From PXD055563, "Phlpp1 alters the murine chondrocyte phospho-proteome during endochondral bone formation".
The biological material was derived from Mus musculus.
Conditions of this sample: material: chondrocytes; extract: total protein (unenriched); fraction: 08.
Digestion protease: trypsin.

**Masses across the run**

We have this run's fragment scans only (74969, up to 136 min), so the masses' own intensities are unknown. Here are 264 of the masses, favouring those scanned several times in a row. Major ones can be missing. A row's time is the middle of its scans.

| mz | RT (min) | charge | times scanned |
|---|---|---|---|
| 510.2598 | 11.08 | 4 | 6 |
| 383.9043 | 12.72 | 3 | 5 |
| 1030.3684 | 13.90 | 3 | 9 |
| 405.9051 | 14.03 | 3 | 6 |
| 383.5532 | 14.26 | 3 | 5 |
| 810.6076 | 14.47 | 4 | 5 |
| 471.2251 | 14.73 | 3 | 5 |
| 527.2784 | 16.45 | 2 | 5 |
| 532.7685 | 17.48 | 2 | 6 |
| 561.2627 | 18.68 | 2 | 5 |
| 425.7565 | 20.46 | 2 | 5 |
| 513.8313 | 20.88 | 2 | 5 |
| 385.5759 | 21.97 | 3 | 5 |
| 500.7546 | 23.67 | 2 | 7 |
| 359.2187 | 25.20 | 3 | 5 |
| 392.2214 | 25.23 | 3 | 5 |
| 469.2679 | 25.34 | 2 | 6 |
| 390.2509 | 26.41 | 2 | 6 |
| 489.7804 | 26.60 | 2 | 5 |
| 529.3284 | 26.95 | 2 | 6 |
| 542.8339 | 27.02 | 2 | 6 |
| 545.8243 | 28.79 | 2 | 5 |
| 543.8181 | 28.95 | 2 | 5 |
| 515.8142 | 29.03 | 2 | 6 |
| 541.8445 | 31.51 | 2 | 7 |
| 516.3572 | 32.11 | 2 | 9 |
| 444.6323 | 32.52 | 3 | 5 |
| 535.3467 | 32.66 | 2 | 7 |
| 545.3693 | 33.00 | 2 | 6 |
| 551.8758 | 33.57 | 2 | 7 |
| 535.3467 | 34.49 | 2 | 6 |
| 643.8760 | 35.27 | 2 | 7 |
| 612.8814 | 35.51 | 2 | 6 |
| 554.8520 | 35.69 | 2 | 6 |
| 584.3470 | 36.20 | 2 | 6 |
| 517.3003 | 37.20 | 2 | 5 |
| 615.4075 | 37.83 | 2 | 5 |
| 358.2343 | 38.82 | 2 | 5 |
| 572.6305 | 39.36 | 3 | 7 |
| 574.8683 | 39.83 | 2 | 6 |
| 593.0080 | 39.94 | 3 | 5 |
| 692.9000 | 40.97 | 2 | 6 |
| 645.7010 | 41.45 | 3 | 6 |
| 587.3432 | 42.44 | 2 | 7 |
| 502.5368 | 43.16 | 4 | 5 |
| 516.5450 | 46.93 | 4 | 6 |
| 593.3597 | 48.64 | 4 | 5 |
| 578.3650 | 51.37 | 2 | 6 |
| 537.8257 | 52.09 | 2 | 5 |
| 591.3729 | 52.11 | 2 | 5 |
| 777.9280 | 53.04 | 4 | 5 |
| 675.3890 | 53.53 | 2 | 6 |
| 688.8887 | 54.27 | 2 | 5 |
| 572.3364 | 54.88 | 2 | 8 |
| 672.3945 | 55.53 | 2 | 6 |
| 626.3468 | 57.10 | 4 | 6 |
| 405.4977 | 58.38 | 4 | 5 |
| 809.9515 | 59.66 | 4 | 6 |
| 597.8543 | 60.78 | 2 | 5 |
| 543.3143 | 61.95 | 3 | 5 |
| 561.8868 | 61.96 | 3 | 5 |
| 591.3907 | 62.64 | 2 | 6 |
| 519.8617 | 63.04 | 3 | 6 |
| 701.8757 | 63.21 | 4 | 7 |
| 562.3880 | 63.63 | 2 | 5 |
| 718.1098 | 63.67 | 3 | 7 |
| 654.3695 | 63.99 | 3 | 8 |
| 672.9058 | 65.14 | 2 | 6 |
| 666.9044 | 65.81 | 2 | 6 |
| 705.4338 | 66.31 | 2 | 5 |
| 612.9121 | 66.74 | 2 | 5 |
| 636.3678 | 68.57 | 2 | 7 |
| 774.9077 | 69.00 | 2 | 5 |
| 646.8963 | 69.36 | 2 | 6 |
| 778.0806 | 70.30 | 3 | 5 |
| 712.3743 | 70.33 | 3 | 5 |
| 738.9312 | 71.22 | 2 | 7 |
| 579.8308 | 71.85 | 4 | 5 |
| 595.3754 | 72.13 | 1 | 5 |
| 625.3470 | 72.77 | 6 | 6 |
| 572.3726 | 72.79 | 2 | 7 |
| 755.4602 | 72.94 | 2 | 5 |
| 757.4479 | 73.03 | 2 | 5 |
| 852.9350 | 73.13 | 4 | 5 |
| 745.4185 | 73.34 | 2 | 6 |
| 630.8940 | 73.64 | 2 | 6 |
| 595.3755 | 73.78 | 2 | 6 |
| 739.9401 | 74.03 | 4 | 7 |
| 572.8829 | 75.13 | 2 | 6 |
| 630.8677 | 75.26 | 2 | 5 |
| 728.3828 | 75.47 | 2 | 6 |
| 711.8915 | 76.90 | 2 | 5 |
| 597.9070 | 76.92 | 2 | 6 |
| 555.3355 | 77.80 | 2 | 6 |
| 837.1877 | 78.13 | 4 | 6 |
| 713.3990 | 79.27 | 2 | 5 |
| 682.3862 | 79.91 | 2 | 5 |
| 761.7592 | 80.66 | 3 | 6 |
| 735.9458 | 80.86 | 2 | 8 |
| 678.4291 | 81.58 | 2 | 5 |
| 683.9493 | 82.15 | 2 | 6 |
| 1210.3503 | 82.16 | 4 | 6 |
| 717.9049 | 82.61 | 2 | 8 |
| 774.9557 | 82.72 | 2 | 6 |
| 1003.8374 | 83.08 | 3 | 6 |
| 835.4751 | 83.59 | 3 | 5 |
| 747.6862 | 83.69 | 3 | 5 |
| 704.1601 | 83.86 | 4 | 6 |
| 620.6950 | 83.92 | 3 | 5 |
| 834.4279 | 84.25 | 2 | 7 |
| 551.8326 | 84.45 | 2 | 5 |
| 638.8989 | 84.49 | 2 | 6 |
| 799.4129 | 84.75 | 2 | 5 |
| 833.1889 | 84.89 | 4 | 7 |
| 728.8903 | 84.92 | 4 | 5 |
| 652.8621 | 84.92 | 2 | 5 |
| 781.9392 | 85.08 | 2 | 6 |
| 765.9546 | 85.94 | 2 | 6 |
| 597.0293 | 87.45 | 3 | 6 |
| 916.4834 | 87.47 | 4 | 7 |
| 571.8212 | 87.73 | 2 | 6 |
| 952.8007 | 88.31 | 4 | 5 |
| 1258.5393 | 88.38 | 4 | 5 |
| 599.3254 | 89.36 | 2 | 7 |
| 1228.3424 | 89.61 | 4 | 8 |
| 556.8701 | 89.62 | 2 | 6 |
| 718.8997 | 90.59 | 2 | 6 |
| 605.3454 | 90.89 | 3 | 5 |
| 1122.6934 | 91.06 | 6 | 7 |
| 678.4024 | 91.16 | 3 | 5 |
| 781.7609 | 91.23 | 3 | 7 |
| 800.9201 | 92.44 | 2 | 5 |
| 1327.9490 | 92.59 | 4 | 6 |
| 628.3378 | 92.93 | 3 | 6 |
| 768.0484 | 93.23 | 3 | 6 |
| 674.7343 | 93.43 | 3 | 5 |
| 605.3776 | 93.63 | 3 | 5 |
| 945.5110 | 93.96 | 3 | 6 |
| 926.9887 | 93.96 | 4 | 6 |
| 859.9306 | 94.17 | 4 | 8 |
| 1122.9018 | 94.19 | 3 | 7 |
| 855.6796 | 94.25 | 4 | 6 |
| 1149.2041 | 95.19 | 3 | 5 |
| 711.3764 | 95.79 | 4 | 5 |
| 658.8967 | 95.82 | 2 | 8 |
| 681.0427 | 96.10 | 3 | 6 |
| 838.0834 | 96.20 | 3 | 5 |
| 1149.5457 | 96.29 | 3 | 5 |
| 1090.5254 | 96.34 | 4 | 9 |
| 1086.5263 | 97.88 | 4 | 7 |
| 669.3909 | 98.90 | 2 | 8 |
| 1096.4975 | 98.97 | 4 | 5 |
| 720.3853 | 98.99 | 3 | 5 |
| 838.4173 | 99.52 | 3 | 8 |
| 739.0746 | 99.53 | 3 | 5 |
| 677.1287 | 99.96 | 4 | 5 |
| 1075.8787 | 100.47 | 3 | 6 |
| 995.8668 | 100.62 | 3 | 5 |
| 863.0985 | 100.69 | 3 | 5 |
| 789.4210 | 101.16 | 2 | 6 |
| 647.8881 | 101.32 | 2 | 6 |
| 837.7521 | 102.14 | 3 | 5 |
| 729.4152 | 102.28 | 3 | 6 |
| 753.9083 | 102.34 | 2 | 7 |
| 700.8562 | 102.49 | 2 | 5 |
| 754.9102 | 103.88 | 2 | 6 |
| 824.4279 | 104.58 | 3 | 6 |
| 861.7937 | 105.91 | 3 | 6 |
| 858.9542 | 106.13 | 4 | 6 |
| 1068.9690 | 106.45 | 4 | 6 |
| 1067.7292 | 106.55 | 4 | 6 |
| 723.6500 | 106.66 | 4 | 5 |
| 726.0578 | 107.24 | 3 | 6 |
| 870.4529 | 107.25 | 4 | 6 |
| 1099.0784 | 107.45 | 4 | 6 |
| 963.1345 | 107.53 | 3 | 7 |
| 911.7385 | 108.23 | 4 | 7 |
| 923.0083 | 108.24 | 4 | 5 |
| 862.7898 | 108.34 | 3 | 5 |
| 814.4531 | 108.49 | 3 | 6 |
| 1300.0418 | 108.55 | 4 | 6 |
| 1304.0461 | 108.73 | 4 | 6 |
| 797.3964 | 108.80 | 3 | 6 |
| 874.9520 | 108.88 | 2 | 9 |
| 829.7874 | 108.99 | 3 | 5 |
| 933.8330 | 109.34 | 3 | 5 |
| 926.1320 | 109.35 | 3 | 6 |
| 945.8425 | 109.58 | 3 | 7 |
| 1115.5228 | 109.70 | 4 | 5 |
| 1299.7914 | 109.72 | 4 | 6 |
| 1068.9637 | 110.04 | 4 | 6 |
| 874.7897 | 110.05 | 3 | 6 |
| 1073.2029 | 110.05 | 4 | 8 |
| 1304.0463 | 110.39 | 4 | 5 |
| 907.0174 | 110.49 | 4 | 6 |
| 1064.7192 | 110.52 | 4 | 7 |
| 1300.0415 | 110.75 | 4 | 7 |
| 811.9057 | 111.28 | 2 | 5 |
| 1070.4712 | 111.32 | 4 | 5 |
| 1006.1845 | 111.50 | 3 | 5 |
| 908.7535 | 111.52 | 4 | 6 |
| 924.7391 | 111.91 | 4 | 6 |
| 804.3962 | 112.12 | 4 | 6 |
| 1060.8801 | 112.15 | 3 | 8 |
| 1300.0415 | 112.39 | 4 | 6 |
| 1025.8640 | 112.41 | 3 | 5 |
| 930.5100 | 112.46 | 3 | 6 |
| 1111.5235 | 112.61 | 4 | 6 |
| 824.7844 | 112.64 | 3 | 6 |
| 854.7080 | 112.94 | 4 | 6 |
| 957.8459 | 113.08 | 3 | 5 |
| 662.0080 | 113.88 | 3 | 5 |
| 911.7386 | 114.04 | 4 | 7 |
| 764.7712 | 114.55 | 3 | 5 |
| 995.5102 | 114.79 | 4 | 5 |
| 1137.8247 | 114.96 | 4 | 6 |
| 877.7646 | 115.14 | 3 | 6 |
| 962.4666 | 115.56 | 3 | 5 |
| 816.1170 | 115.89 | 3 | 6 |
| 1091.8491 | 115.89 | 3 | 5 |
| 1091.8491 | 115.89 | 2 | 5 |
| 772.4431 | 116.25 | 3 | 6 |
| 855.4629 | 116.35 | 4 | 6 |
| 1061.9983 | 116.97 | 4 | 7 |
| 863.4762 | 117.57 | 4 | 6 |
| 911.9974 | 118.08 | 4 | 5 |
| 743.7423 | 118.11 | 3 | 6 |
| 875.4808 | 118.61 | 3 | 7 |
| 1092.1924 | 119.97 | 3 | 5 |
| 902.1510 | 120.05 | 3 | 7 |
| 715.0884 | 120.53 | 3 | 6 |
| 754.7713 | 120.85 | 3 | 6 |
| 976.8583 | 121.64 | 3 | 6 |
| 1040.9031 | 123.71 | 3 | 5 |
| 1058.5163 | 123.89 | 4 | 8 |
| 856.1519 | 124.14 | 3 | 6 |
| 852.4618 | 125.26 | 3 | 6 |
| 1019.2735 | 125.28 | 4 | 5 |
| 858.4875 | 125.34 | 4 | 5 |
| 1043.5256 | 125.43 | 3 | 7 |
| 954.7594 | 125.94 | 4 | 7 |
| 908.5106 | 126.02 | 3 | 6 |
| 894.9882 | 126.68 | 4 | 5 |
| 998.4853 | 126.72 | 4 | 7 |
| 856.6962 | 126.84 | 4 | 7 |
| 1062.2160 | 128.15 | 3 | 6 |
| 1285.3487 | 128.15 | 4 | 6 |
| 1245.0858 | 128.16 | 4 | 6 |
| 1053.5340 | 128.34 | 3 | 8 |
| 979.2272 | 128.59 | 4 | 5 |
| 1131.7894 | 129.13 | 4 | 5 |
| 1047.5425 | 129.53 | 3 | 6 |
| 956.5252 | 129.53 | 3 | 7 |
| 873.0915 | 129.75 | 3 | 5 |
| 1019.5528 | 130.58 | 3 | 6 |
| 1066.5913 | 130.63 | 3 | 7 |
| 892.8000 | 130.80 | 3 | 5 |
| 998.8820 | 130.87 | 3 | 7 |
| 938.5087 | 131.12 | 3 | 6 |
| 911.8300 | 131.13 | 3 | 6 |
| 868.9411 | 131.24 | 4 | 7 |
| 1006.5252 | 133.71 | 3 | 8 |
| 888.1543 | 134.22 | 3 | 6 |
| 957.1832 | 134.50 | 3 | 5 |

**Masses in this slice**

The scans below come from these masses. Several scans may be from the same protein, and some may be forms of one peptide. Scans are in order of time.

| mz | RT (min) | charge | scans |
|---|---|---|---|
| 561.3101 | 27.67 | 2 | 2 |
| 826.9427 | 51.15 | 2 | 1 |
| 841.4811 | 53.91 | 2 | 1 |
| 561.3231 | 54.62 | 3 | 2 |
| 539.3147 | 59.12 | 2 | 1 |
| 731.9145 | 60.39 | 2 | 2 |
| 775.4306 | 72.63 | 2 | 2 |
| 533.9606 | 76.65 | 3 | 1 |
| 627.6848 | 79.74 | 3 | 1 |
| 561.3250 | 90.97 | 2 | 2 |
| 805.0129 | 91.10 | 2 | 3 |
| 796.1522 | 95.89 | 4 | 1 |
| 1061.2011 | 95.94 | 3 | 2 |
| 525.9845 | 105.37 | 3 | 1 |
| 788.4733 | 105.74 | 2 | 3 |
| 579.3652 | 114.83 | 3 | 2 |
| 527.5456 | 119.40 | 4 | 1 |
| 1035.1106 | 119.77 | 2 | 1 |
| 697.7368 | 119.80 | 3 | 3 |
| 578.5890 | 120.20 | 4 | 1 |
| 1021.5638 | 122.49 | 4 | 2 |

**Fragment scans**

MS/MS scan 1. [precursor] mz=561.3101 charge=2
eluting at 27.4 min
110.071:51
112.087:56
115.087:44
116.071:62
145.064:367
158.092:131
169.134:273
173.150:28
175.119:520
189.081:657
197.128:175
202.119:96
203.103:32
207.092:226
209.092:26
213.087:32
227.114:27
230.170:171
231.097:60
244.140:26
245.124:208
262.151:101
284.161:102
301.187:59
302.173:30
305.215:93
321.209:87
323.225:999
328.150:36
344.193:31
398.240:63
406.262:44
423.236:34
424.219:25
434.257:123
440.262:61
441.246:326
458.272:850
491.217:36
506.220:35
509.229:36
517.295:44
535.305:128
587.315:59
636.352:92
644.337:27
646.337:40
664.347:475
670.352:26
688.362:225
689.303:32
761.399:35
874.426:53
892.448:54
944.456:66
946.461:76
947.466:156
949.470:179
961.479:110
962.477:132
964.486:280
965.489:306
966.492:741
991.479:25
Ion assignments: 458.272 (y4); 175.119 (y1); 664.347 (b3); 441.246 (y4-NH3); 688.362 (y6); 245.124 (y2-NH3); 158.092 (y1-NH3); 535.305 (b2); 434.257 (b1); 284.161 (int PVS); 262.151 (y2); 305.215 (tag ion); 636.352 (a3); 440.262 (y4-H2O); 587.315 (y5); 112.087 (Imm-R-NH3); 517.295 (b2-H2O); 406.262 (a1); 646.337 (b3-H2O); 328.150 (int TEP); 761.399 (b4); 344.193 (y3-NH3); 244.140 (y2-H2O); 670.352 (y6-H2O)
Top hit: [TMTpro]-ETEPVSR 99%
Source protein: Xaa-Pro aminopeptidase 1 (Xpnpep1, Q6P1B1)

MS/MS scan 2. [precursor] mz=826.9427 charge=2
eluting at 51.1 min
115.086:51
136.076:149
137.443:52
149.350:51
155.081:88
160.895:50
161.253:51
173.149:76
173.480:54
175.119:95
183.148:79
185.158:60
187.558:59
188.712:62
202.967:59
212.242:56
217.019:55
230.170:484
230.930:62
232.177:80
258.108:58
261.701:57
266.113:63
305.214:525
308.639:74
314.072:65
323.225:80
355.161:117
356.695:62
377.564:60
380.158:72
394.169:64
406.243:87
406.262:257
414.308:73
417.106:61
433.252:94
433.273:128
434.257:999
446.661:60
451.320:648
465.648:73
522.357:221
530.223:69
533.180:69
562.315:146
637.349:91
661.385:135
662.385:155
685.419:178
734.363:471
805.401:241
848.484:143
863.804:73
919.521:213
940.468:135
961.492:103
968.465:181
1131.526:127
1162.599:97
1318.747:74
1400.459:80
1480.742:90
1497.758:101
Ion assignments: 434.257 (b1); 451.320 (y1); 305.214 (tag ion); 734.363 (b4); 406.262 (a1); 805.401 (b5); 522.357 (y2); 919.521 (y5); 968.465 (b6); 685.419 (y3); 136.076 (Imm-Y); 562.315 (b2); 848.484 (y4); 940.468 (a6); 1131.526 (b7)
Top hit: [TMTpro]-EQGN[Deamidated]AYYAK[TMTpro] 99%
Source protein: DnaJ homolog subfamily C member 7 (Dnajc7, Q9QYI3)

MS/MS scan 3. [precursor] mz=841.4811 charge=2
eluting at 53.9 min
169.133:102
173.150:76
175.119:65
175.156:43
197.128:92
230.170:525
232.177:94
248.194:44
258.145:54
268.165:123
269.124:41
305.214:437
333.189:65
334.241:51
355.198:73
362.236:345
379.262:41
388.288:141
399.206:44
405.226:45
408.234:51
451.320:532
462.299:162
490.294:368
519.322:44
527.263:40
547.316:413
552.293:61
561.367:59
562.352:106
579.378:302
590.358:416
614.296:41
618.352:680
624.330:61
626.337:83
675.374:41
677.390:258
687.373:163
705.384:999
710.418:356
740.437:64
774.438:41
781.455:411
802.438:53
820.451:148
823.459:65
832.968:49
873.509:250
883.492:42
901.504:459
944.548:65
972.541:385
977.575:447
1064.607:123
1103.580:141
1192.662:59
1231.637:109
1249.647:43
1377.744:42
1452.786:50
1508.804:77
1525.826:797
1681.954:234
Ion assignments: 705.384 (b5); 618.352 (b4); 451.320 (y1); 901.504 (b7); 977.575 (y6); 305.214 (tag ion); 590.358 (a4); 547.316 (b3); 781.455 (y4); 972.541 (b8); 490.294 (b2); 710.418 (y3); 362.236 (b1); 579.378 (y2); 677.390 (a5); 873.509 (a7); 1681.954 (precursor); 687.373 (b5-H2O); 462.299 (a2); 1103.580 (b9); 268.165 (int PVA); 1064.607 (y7); 1231.637 (b10); 562.352 (y2-NH3); 169.133 (int PV-CO); 197.128 (int PV); 355.198 (int ASPV); 944.548 (a8); 561.367 (y2-H2O); 1192.662 (y9); 802.438 (b6); 334.241 (a1); 832.968 (precursor-NH3^2); 519.322 (a3); 399.206 (int PVAM); 883.492 (b7-H2O); 774.438 (a6); 527.263 (int PVAMQ)
Top hit: [TMTpro]-GQGASPVAMQK[TMTpro] 99%
Source protein: Vinculin (Vcl, Q64727)

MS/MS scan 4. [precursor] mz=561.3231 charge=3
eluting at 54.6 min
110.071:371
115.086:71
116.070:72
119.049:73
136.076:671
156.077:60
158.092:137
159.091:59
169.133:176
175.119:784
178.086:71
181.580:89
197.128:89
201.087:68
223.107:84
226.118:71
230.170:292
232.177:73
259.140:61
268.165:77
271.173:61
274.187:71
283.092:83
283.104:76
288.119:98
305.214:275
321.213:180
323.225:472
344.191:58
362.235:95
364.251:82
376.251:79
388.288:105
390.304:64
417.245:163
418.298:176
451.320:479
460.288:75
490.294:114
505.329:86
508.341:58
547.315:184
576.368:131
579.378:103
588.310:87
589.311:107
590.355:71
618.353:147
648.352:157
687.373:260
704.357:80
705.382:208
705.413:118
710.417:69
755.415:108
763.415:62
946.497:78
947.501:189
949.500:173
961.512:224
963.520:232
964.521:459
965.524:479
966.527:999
Same neutral mass as scan 3, at another charge. The peaks in common include scan 3's b1, b2, b3, b4, b5, y1, y2 and y3.
Ion assignments: 451.320 (y1); 305.214 (tag ion); 687.373 (b5-H2O); 705.382 (b5); 547.315 (b3); 618.353 (b4); 490.294 (b2); 579.378 (y2); 362.235 (b1); 590.355 (a4); 710.417 (y3)
Top hit: [TMTpro]-GQGASPVAMQK[TMTpro] 90%
Source protein: Vinculin (Vcl, Q64727)

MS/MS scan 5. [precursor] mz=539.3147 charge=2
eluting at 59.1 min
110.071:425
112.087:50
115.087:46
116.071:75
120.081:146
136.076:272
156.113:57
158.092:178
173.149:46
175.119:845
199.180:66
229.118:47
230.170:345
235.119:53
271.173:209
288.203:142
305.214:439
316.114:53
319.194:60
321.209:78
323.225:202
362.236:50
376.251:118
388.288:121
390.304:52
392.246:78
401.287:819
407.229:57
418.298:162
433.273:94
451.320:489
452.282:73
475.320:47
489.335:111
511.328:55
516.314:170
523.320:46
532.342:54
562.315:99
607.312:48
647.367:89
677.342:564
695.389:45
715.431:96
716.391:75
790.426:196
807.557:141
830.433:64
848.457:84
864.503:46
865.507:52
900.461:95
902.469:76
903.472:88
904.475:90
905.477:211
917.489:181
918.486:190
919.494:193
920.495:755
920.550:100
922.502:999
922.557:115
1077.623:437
Ion assignments: 175.119 (y1); 401.287 (y3); 677.342 (b4); 305.214 (tag ion); 1077.623 (precursor); 271.173 (y2-NH3); 790.426 (b5); 158.092 (y1-NH3); 516.314 (y4); 288.203 (y2); 562.315 (b3); 433.273 (b2); 716.391 (y6); 316.114 (int AED); 362.236 (b1); 112.087 (Imm-R-NH3)
Top hit: [TMTpro]-GAEDLLR 99%
Source protein: Sorting nexin-15 (Snx15, Q91WE1)

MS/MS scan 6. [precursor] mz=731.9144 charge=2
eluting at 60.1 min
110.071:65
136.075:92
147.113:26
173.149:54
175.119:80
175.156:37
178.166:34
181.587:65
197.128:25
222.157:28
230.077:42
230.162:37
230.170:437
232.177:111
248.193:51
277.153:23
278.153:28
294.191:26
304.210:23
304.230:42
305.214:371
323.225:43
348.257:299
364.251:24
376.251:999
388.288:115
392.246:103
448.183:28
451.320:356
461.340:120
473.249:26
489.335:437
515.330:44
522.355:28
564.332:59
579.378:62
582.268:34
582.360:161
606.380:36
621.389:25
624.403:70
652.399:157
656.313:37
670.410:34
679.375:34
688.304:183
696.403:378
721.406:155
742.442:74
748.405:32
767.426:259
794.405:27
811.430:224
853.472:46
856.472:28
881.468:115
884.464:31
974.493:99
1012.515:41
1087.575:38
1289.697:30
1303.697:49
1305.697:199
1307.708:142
Ion assignments: 376.251 (b1); 489.335 (b2); 696.403 (y3); 305.214 (tag ion); 451.320 (y1); 348.257 (a1); 767.426 (b4); 811.430 (y4); 582.360 (y2); 652.399 (b3); 461.340 (a2); 881.468 (b5); 974.493 (y5); 136.075 (Imm-Y); 624.403 (a3); 853.472 (a5); 230.077 (int N[Deamidated]N); 1012.515 (b6); 1087.575 (y6); 679.375 (y3-NH3); 794.405 (y4-NH3); 277.153 (int IY)
Top hit: [TMTpro]-AIYN[Deamidated]NMK[TMTpro] 99%
Source protein: Sarcoplasmic/endoplasmic reticulum calcium ATPase 2 (Atp2a2, O55143) (or a close relative)

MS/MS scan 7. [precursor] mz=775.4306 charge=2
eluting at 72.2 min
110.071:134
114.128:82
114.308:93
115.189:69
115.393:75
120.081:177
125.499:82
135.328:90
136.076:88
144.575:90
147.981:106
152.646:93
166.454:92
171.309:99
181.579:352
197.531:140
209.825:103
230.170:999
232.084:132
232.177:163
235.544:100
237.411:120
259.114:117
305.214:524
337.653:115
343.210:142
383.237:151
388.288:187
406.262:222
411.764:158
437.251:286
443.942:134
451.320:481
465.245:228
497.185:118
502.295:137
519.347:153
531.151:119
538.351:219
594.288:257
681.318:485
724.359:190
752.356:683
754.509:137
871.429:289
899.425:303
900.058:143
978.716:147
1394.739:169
Ion assignments: 752.356 (b4); 305.214 (tag ion); 681.318 (b3); 451.320 (y1); 899.425 (b5); 871.429 (a5); 437.251 (a1); 594.288 (b2); 465.245 (b1); 538.351 (y2); 724.359 (a4); 120.081 (Imm-F)
Top hit: [TMTpro]-C[Carbamidomethyl]ESAFLSK[TMTpro] 99%
Source protein: Large ribosomal subunit protein eL24 (Rpl24, Q8BP67)

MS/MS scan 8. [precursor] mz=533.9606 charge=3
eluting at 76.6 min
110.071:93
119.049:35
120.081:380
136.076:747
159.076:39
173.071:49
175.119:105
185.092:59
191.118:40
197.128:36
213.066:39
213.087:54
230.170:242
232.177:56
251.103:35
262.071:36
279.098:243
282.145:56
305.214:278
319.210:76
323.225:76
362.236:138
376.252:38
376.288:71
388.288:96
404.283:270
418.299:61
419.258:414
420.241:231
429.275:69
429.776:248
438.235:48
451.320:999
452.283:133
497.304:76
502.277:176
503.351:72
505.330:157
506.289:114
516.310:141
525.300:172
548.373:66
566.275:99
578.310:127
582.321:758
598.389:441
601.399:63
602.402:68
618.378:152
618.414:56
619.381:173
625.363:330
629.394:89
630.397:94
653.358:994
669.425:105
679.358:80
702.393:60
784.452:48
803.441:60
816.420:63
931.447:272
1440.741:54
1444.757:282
Ion assignments: 451.320 (y1); 653.358 (b4); 582.321 (b3); 136.076 (Imm-Y); 598.389 (y2); 120.081 (Imm-F); 625.363 (a4); 305.214 (tag ion); 931.447 (b6); 279.098 (int YD); 525.300 (b2); 362.236 (b1); 669.425 (y3); 497.304 (a2); 816.420 (b5); 784.452 (y4); 251.103 (int YD-CO)
Top hit: [TMTpro]-GYGAYDAFK[TMTpro] 99%
Source protein: Eukaryotic translation initiation factor 2 subunit 1 (Eif2s1, Q6ZWX6)

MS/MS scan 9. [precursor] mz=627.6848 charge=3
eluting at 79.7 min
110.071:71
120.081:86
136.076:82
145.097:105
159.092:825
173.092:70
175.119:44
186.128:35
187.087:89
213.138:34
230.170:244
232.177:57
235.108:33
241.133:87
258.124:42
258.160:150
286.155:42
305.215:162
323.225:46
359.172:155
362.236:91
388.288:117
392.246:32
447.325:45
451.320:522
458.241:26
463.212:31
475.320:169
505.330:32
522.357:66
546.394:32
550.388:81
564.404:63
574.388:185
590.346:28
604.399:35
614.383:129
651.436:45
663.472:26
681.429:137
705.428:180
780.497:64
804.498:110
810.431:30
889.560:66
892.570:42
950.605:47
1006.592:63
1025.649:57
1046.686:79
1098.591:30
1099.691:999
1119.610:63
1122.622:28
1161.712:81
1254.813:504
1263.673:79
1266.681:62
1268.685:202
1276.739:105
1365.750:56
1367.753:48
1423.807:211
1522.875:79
Ion assignments: 159.092 (Imm-W); 451.320 (y1); 1423.807 (y6); 305.215 (tag ion); 359.172 (b3); 614.383 (y2); 145.097 (a2); 1276.739 (y5); 120.081 (Imm-F); 136.076 (Imm-Y); 1161.712 (y4); 1522.875 (y7); 1046.686 (y3); 173.092 (b2); 810.431 (int FDDK[TMTpro]); 458.241 (b4)
Top hit: TAWVFDDK[TMTpro]YK[TMTpro] 99%
Source protein: Eukaryotic translation initiation factor 2 subunit 1 (Eif2s1, Q6ZWX6)

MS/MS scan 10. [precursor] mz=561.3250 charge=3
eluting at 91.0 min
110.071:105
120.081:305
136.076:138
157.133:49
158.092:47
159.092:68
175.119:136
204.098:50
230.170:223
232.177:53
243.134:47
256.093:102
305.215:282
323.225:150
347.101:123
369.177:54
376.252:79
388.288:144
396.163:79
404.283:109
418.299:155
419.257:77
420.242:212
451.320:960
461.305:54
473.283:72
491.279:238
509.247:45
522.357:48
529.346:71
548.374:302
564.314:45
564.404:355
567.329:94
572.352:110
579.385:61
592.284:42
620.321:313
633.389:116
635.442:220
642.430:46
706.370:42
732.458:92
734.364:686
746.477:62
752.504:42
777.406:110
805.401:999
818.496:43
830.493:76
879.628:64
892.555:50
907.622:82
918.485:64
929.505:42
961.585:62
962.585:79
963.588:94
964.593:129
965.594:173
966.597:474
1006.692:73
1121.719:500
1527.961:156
Ion assignments: 805.401 (b5); 451.320 (y1); 734.364 (b4); 564.404 (y2); 620.321 (b3); 305.215 (tag ion); 491.279 (b2); 635.442 (y3); 420.242 (b1); 777.406 (a5); 918.485 (b6); 746.477 (y4-H2O); 243.134 (int IE); 706.370 (a4)
Top hit: [TMTpro]-N[Deamidated]AENAIEALK[TMTpro] 99%
Source protein: Sarcoplasmic/endoplasmic reticulum calcium ATPase 2 (Atp2a2, O55143) (or a close relative)

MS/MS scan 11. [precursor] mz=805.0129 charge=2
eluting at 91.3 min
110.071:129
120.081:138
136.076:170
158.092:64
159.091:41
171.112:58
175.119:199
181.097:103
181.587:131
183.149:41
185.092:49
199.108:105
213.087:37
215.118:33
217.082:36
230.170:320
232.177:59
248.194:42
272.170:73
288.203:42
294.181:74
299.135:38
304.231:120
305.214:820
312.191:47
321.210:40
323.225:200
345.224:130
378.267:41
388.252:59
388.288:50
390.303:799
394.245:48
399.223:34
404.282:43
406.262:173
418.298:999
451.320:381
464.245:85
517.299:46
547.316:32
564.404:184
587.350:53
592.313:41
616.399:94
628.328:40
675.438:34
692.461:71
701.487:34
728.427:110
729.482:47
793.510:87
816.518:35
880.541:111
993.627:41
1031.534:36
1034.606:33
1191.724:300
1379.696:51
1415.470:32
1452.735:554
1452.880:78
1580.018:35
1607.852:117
Ion assignments: 418.298 (b1); 305.214 (tag ion); 390.303 (a1); 451.320 (y1); 1191.724 (y8); 564.404 (y2); 880.541 (y5); 616.399 (b3); 793.510 (y4); 294.181 (int PTI-H2O); 692.461 (y3); 388.252 (y4-H2O^2); 312.191 (int PTI); 729.482 (b4); 993.627 (y6); 628.328 (int PTISTQ); 816.518 (b5); 399.223 (int PTIS); 701.487 (a4); 675.438 (y3-NH3)
Top hit: [TMTpro]-IPTISTQLK[TMTpro] 99%
Source protein: Vinculin (Vcl, Q64727)

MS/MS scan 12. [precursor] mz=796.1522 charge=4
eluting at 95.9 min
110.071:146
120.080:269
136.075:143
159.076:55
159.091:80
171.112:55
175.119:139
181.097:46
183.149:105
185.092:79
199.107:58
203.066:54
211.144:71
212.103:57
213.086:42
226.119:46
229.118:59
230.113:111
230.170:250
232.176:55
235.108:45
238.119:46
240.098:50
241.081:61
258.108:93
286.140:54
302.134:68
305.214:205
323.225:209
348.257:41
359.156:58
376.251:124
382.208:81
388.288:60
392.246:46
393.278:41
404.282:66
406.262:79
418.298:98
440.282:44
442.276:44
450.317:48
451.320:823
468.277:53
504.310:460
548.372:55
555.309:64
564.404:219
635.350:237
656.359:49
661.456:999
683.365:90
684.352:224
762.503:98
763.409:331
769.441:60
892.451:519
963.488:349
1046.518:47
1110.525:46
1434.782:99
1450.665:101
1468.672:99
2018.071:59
Ion assignments: 661.456 (y3); 451.320 (y1); 892.451 (b5); 504.310 (b2); 963.488 (b6); 763.409 (b4); 120.080 (Imm-F); 635.350 (b3); 564.404 (y2); 305.214 (tag ion); 376.251 (b1); 230.113 (int TQ); 183.149 (int PI-CO); 1450.665 (b10-H2O); 1468.672 (b10); 762.503 (y4); 258.108 (int QE); 211.144 (int PI); 302.134 (int VSD); 229.118 (int EV); 199.107 (int TP); 359.156 (int TQE); 212.103 (int TQ-H2O); 171.112 (int TP-CO); 203.066 (int SD); 240.098 (int QE-H2O); 1046.518 (b7-CH4SO); 181.097 (int TP-H2O); 1110.525 (b7); 235.108 (int FS); 348.257 (a1)
Top hit: [TMTpro]-AQMQEAM[Oxidation]TQEVSDVFSDTTTPIK[TMTpro] 99%
Source protein: Vinculin (Vcl, Q64727)

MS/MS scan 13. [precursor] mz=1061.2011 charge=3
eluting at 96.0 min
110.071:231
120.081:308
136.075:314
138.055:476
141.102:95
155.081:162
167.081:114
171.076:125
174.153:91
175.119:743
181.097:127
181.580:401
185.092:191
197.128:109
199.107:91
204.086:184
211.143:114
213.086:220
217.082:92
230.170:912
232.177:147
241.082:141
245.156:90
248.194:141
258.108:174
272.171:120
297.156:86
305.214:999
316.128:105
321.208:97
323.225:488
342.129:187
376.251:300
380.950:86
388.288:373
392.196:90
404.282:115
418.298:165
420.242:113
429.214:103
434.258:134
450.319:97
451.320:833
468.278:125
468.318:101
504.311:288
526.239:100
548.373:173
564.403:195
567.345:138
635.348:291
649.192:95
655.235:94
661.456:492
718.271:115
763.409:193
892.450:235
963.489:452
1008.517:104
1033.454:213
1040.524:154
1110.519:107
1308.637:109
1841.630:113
The same neutral mass as scan 12, in a different charge state and at about the same time. Shared peaks include scan 12's b3, b4, b5, b6, b7, y1, y2 and y3.
Ion assignments: 305.214 (tag ion); 451.320 (y1); 661.456 (y3); 963.489 (b6); 120.081 (Imm-F); 376.251 (b1); 635.348 (b3); 504.311 (b2); 892.450 (b5); 564.403 (y2); 763.409 (b4); 1110.519 (b7)
Top hit: [TMTpro]-AQMQEAM[Oxidation]TQEVSDVFSDTTTPIK[TMTpro] 90%
Source protein: Vinculin (Vcl, Q64727)

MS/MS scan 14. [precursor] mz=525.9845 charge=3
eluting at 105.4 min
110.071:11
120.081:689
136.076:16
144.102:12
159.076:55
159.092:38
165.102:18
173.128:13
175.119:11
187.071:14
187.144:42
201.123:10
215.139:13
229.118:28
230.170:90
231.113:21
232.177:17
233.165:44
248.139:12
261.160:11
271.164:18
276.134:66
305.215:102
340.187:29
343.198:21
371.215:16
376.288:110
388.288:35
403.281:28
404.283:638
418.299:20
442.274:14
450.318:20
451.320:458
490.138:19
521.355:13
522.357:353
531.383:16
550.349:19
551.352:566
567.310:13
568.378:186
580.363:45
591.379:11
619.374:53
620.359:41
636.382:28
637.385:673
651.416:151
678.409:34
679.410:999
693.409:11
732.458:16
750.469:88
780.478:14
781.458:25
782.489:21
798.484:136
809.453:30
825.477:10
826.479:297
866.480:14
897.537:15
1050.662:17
Ion assignments: 679.410 (b3); 120.081 (Imm-F); 637.385 (y3); 404.283 (b1); 551.352 (b2); 451.320 (y1); 522.357 (y2); 826.479 (b4); 651.416 (a3); 798.484 (a4); 376.288 (a1); 305.215 (tag ion); 750.469 (y4); 276.134 (int FQ); 159.076 (int N[Deamidated]A-CO); 619.374 (y3-H2O); 233.165 (int FL-CO); 620.359 (y3-NH3); 809.453 (b4-NH3); 229.118 (int LN[Deamidated]); 732.458 (y4-H2O); 897.537 (y5); 187.071 (int N[Deamidated]A); 248.139 (int FQ-CO); 261.160 (int FL); 201.123 (int LN[Deamidated]-CO)
Top hit: [TMTpro]-VFQFLN[Deamidated]AK[TMTpro] 99%
Source protein: Large ribosomal subunit protein eL24 (Rpl24, Q8BP67)

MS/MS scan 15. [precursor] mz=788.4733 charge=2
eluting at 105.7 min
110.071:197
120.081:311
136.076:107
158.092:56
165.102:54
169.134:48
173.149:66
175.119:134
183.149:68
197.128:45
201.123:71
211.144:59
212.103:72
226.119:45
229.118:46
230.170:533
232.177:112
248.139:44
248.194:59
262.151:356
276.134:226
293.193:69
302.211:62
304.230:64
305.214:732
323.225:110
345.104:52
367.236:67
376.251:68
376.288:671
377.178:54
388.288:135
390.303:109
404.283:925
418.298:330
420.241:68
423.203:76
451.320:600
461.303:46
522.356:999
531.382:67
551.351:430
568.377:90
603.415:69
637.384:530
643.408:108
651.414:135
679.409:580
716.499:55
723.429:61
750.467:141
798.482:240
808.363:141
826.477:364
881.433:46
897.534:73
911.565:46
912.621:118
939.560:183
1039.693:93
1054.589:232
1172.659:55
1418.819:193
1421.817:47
Same neutral mass as scan 14, in a different charge state and at about the same time. Recurring here: scan 14's b2, b3, b4, y1, y2, y3, y4 and y5.
Ion assignments: 522.356 (y2); 404.283 (b1); 305.214 (tag ion); 376.288 (a1); 451.320 (y1); 679.409 (b3); 637.384 (y3); 551.351 (b2); 826.477 (b4); 120.081 (Imm-F); 798.482 (a4); 1054.589 (b6); 276.134 (int FQ); 939.560 (b5); 750.467 (y4); 651.414 (a3); 423.203 (int FQF); 897.534 (y5); 201.123 (int LN[Deamidated]-CO); 1172.659 (y7); 911.565 (a5); 229.118 (int LN[Deamidated]); 248.139 (int FQ-CO)
Top hit: [TMTpro]-VFQFLN[Deamidated]AK[TMTpro] 99%
Source protein: Large ribosomal subunit protein eL24 (Rpl24, Q8BP67)

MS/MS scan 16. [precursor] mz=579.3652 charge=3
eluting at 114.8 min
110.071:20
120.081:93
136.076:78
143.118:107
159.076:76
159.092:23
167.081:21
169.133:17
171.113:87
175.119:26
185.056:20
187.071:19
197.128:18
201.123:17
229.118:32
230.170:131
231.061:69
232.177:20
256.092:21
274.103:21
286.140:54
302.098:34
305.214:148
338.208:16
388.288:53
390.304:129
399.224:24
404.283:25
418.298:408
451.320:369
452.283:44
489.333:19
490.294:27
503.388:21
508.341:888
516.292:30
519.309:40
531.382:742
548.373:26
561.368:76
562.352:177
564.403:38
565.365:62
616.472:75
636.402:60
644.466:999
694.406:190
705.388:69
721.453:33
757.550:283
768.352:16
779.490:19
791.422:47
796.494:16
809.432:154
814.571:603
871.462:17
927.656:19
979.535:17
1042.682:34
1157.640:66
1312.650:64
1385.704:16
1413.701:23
Ion assignments: 644.466 (b3); 508.341 (y2); 531.382 (b2); 814.571 (b5); 418.298 (b1); 451.320 (y1); 757.550 (b4); 694.406 (y4); 562.352 (y3-NH3); 809.432 (y5); 305.214 (tag ion); 390.304 (a1); 143.118 (int LG-CO); 171.113 (int LG); 561.368 (y3-H2O); 159.076 (int N[Deamidated]A-CO); 616.472 (a3); 231.061 (int DN[Deamidated]); 286.140 (int GLD); 791.422 (y5-H2O); 1042.682 (b7); 302.098 (int DN[Deamidated]A); 229.118 (int LD); 399.224 (int LGLD); 503.388 (a2); 187.071 (int N[Deamidated]A); 927.656 (b6); 979.535 (y7); 201.123 (int LD-CO)
Top hit: [TMTpro]-ILLLGLDN[Deamidated]AGK[TMTpro] 90%; alternatively [TMTpro]-ILILGLDN[Deamidated]AGK[TMTpro] 10%
The sequence fits with Ile and with Leu.
Source protein: ADP-ribosylation factor-like protein 3 (Arl3, Q9WUL7) (or a close relative)

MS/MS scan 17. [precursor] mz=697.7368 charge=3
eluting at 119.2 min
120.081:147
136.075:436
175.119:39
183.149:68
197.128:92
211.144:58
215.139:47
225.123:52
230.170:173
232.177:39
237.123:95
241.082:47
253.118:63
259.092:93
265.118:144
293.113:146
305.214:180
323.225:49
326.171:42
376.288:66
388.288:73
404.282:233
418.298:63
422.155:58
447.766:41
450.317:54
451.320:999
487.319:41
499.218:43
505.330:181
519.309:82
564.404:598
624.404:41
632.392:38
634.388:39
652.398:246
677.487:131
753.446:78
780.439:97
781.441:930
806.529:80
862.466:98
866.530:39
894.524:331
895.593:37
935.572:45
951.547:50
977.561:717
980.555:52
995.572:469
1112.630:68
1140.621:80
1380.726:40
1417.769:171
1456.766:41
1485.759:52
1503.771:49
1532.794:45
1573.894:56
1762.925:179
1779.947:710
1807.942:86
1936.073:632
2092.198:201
Ion assignments: 451.320 (y1); 564.404 (y2); 404.282 (b1); 305.214 (tag ion); 120.081 (Imm-F); 519.309 (b2); 376.288 (a1); 1380.726 (b9); 632.392 (b3)
Top hit: [TMTpro]-VDLLNQEIEFLK[TMTpro], carrying a sodium ion in place of a proton (+21.982 Da) at an undetermined site 90%
Source protein: Keratin, type II cytoskeletal 2 epidermal (KRT2, P35908, Homo sapiens) (or a close relative), a common contaminant

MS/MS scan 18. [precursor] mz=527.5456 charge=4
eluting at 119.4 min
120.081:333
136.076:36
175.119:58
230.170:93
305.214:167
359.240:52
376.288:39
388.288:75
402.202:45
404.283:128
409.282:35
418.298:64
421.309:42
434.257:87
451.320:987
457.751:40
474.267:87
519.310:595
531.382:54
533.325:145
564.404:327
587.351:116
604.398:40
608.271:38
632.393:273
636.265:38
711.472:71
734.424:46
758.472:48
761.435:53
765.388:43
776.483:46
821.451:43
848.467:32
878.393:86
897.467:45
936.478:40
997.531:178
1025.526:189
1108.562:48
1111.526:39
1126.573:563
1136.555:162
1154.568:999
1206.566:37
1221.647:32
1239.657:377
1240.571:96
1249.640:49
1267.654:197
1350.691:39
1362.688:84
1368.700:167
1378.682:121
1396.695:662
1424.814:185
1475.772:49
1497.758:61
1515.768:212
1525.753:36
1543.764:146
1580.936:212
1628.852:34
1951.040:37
Ion assignments: nothing assigned
Top hit: no reliable match

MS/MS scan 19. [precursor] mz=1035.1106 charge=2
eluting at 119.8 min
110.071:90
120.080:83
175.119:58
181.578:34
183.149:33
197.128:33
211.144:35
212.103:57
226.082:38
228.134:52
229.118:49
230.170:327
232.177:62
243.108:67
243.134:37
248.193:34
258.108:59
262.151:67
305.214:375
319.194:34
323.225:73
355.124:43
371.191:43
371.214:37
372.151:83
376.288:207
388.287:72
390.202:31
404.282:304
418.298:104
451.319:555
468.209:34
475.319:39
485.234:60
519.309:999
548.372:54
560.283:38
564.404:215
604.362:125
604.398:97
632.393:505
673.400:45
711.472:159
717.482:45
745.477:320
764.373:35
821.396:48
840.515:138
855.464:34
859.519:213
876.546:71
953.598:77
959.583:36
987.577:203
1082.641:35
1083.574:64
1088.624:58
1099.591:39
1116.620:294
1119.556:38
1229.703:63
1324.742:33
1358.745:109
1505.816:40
Compared with scan 17, this peptide measures about 21.98 Da lighter. Shared peaks include scan 17's b1, b2, b3, y1 and y2. Shifted by that mass: scan 17's b9 to 1358.745.
Ion assignments: 519.309 (b2); 451.319 (y1); 632.393 (b3); 305.214 (tag ion); 745.477 (b4); 404.282 (b1); 1116.620 (b7); 564.404 (y2); 859.519 (b5); 376.288 (a1); 987.577 (b6); 711.472 (y3); 840.515 (y4); 1358.745 (b9); 604.398 (a3); 372.151 (int NQE); 120.080 (Imm-F); 953.598 (y5); 243.108 (int NQ); 1229.703 (b8); 485.234 (int LNQE); 258.108 (int QE); 1088.624 (a7); 228.134 (int LN); 229.118 (int DL); 717.482 (a4); 371.191 (int QEI); 1505.816 (b10); 1099.591 (b7-NH3); 243.134 (int EI); 959.583 (a6); 1082.641 (y6); 1324.742 (y8); 390.202 (int IEF)
Top hit: [TMTpro]-VDLLNQEIEFLK[TMTpro] 99%
Source protein: Keratin, type II cytoskeletal 2 epidermal (KRT2, P35908, Homo sapiens) (or a close relative), a common contaminant

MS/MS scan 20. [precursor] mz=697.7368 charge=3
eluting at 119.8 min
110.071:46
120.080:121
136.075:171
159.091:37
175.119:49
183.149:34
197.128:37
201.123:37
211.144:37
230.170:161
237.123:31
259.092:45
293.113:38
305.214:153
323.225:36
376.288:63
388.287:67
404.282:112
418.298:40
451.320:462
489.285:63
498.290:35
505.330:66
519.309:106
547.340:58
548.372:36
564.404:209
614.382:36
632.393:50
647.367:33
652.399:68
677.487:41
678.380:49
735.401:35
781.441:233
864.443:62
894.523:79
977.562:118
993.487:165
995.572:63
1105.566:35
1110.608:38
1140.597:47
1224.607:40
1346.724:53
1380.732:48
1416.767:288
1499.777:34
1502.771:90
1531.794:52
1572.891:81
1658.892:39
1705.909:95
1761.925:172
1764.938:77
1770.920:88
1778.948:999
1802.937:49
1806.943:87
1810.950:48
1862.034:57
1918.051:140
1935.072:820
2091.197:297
The same precursor as scan 17. A modification may sit on another residue here, which would move the fragments between the two sites. Shared peaks include that scan's b1, b2, b3, b9, y1 and y2.
Ion assignments: 451.320 (y1); 2091.197 (precursor); 564.404 (y2); 305.214 (tag ion); 120.080 (Imm-F); 404.282 (b1); 519.309 (b2); 1572.891 (y10); 376.288 (a1); 1346.724 (y8); 632.393 (b3); 1380.732 (b9); 614.382 (b3-H2O)
Top hit: [TMTpro]-VDLLNQEIEFLK[TMTpro] + a sodium ion in place of a proton (+21.982 Da) (site open) 90%
Source protein: Keratin, type II cytoskeletal 2 epidermal (KRT2, P35908, Homo sapiens) (or a close relative), a common contaminant

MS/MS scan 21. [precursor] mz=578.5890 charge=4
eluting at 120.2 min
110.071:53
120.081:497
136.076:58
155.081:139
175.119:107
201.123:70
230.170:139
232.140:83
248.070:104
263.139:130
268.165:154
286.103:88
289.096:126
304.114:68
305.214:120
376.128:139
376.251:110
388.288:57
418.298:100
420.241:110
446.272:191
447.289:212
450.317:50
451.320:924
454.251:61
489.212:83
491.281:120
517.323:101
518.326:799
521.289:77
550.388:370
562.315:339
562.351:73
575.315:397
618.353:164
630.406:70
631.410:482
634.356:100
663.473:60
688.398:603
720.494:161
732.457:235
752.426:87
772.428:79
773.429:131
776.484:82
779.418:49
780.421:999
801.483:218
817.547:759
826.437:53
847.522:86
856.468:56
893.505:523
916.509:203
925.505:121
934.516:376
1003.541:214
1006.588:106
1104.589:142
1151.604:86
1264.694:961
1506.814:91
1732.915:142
Ion assignments: 780.421 (b5); 451.320 (y1); 817.547 (y5); 893.505 (b6); 120.081 (Imm-F); 550.388 (y2); 562.315 (b3); 720.494 (y4); 268.165 (int IPG); 376.128 (int SC[Carbamidomethyl]Q); 491.281 (b2); 305.214 (tag ion); 420.241 (b1); 1006.588 (b7); 752.426 (a5); 489.212 (int LSC[Carbamidomethyl]Q); 663.473 (y3)
Top hit: [TMTpro]-DAAAFLLSC[Carbamidomethyl]QIPGLVK[TMTpro] 99%
Source protein: Clustered mitochondria protein homolog (Cluh, Q5SW19)

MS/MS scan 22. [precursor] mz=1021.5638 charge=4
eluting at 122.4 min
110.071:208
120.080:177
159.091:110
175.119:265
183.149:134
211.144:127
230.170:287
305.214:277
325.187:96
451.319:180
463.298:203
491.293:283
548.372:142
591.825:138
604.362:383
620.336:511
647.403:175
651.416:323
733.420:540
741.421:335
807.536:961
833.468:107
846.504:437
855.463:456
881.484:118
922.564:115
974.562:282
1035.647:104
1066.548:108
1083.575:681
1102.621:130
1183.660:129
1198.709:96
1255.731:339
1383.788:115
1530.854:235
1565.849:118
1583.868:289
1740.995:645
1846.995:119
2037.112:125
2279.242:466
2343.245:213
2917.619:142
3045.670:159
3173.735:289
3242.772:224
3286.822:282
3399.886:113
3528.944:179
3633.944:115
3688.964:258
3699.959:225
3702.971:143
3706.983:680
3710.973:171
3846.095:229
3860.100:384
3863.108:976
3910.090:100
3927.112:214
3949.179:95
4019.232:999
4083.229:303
Ion assignments: 807.536 (y4); 1740.995 (y12); 733.420 (b3); 620.336 (b2); 2279.242 (b17-CH4SO); 846.504 (b4); 1255.731 (y8); 4083.229 (precursor); 3173.735 (y25-CH4SO); 491.293 (b1); 3286.822 (y26-CH4SO); 974.562 (b5); 305.214 (tag ion); 175.119 (y1); 1530.854 (y10); 2343.245 (b17); 463.298 (a1); 3528.944 (y28-CH4SO); 120.080 (Imm-F); 3045.670 (y24-CH4SO); 2917.619 (y23-CH4SO); 1102.621 (b6); 2037.112 (b15-CH4SO); 1383.788 (y9); 922.564 (y5); 3399.886 (y27-CH4SO); 159.091 (Imm-W); 1035.647 (y6); 1198.709 (y7); 325.187 (int PIN)
Top hit: [TMTpro]-WELLQQM[Oxidation]NVGTRPINLEPIFQGYIDSLK[TMTpro]R 99%
Source protein: Keratin, type II cytoskeletal 2 epidermal (KRT2, P35908, Homo sapiens) (or a close relative), a common contaminant

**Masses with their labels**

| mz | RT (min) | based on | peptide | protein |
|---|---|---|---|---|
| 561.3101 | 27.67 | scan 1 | [TMTpro]-ETEPVSR | Xpnpep1 |
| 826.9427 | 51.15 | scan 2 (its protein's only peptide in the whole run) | [TMTpro]-EQGN[Deamidated]AYYAK[TMTpro] | Dnajc7 (rests on one peptide) |
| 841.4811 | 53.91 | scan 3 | [TMTpro]-GQGASPVAMQK[TMTpro] | Vcl |
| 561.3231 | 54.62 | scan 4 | [TMTpro]-GQGASPVAMQK[TMTpro] | Vcl |
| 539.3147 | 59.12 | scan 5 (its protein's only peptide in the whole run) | [TMTpro]-GAEDLLR | Snx15 (rests on one peptide) |
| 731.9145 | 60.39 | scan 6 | [TMTpro]-AIYN[Deamidated]NMK[TMTpro] | Atp2a2 (or a close relative) |
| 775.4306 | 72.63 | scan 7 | [TMTpro]-C[Carbamidomethyl]ESAFLSK[TMTpro] | Rpl24 |
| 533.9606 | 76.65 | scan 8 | [TMTpro]-GYGAYDAFK[TMTpro] | Eif2s1 |
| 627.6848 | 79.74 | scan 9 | TAWVFDDK[TMTpro]YK[TMTpro] | Eif2s1 |
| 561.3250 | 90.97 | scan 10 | [TMTpro]-N[Deamidated]AENAIEALK[TMTpro] | Atp2a2 (or a close relative) |
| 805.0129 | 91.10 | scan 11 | [TMTpro]-IPTISTQLK[TMTpro] | Vcl |
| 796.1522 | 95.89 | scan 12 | [TMTpro]-AQMQEAM[Oxidation]TQEVSDVFSDTTTPIK[TMTpro] | Vcl |
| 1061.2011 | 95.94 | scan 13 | [TMTpro]-AQMQEAM[Oxidation]TQEVSDVFSDTTTPIK[TMTpro] | Vcl |
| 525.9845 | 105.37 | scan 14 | [TMTpro]-VFQFLN[Deamidated]AK[TMTpro] | Rpl24 |
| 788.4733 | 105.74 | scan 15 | [TMTpro]-VFQFLN[Deamidated]AK[TMTpro] | Rpl24 |
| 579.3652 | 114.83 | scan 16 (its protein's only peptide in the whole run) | [TMTpro]-ILLLGLDN[Deamidated]AGK[TMTpro] | Arl3 (or a close relative) (rests on one peptide) |
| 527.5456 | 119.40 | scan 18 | unlabelled | - |
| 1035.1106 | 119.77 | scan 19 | [TMTpro]-VDLLNQEIEFLK[TMTpro] | KRT2 of Homo sapiens (or a close relative), a contaminant |
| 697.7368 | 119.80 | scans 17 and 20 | [TMTpro]-VDLLNQEIEFLK[TMTpro] with a sodium ion in place of a proton (+21.982 Da) (unlocalised) | KRT2 of Homo sapiens (or a close relative), a contaminant |
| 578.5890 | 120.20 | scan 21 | [TMTpro]-DAAAFLLSC[Carbamidomethyl]QIPGLVK[TMTpro] | Cluh |
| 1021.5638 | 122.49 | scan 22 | [TMTpro]-WELLQQM[Oxidation]NVGTRPINLEPIFQGYIDSLK[TMTpro]R | KRT2 of Homo sapiens (or a close relative), a contaminant |

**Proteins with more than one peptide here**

- Scans 3, 4, 11, 12 and 13: 3 peptides of Vinculin (Vcl, Q64727). These scans cover residues 342-352, 585-607 and 988-996 of its 1066 residues.
- Scans 6 and 10: 2 peptides of Sarcoplasmic/endoplasmic reticulum calcium ATPase 2 (Atp2a2, O55143). These scans cover residues 111-120 and 751-757 of its 1044 residues. Each could also come from a close relative.
- Scans 7, 14 and 15: 2 peptides of Large ribosomal subunit protein eL24 (Rpl24, Q8BP67). These scans cover residues 28-43 of its 157 residues.
- Scans 8 and 9: 2 peptides of Eukaryotic translation initiation factor 2 subunit 1 (Eif2s1, Q6ZWX6). These scans cover residues 134-143 and 146-154 of its 315 residues.
- Scans 17, 19, 20 and 22: 2 peptides of Keratin, type II cytoskeletal 2 epidermal (KRT2, P35908, Homo sapiens), a common contaminant. These scans cover residues 210-238 and 303-314 of its 639 residues.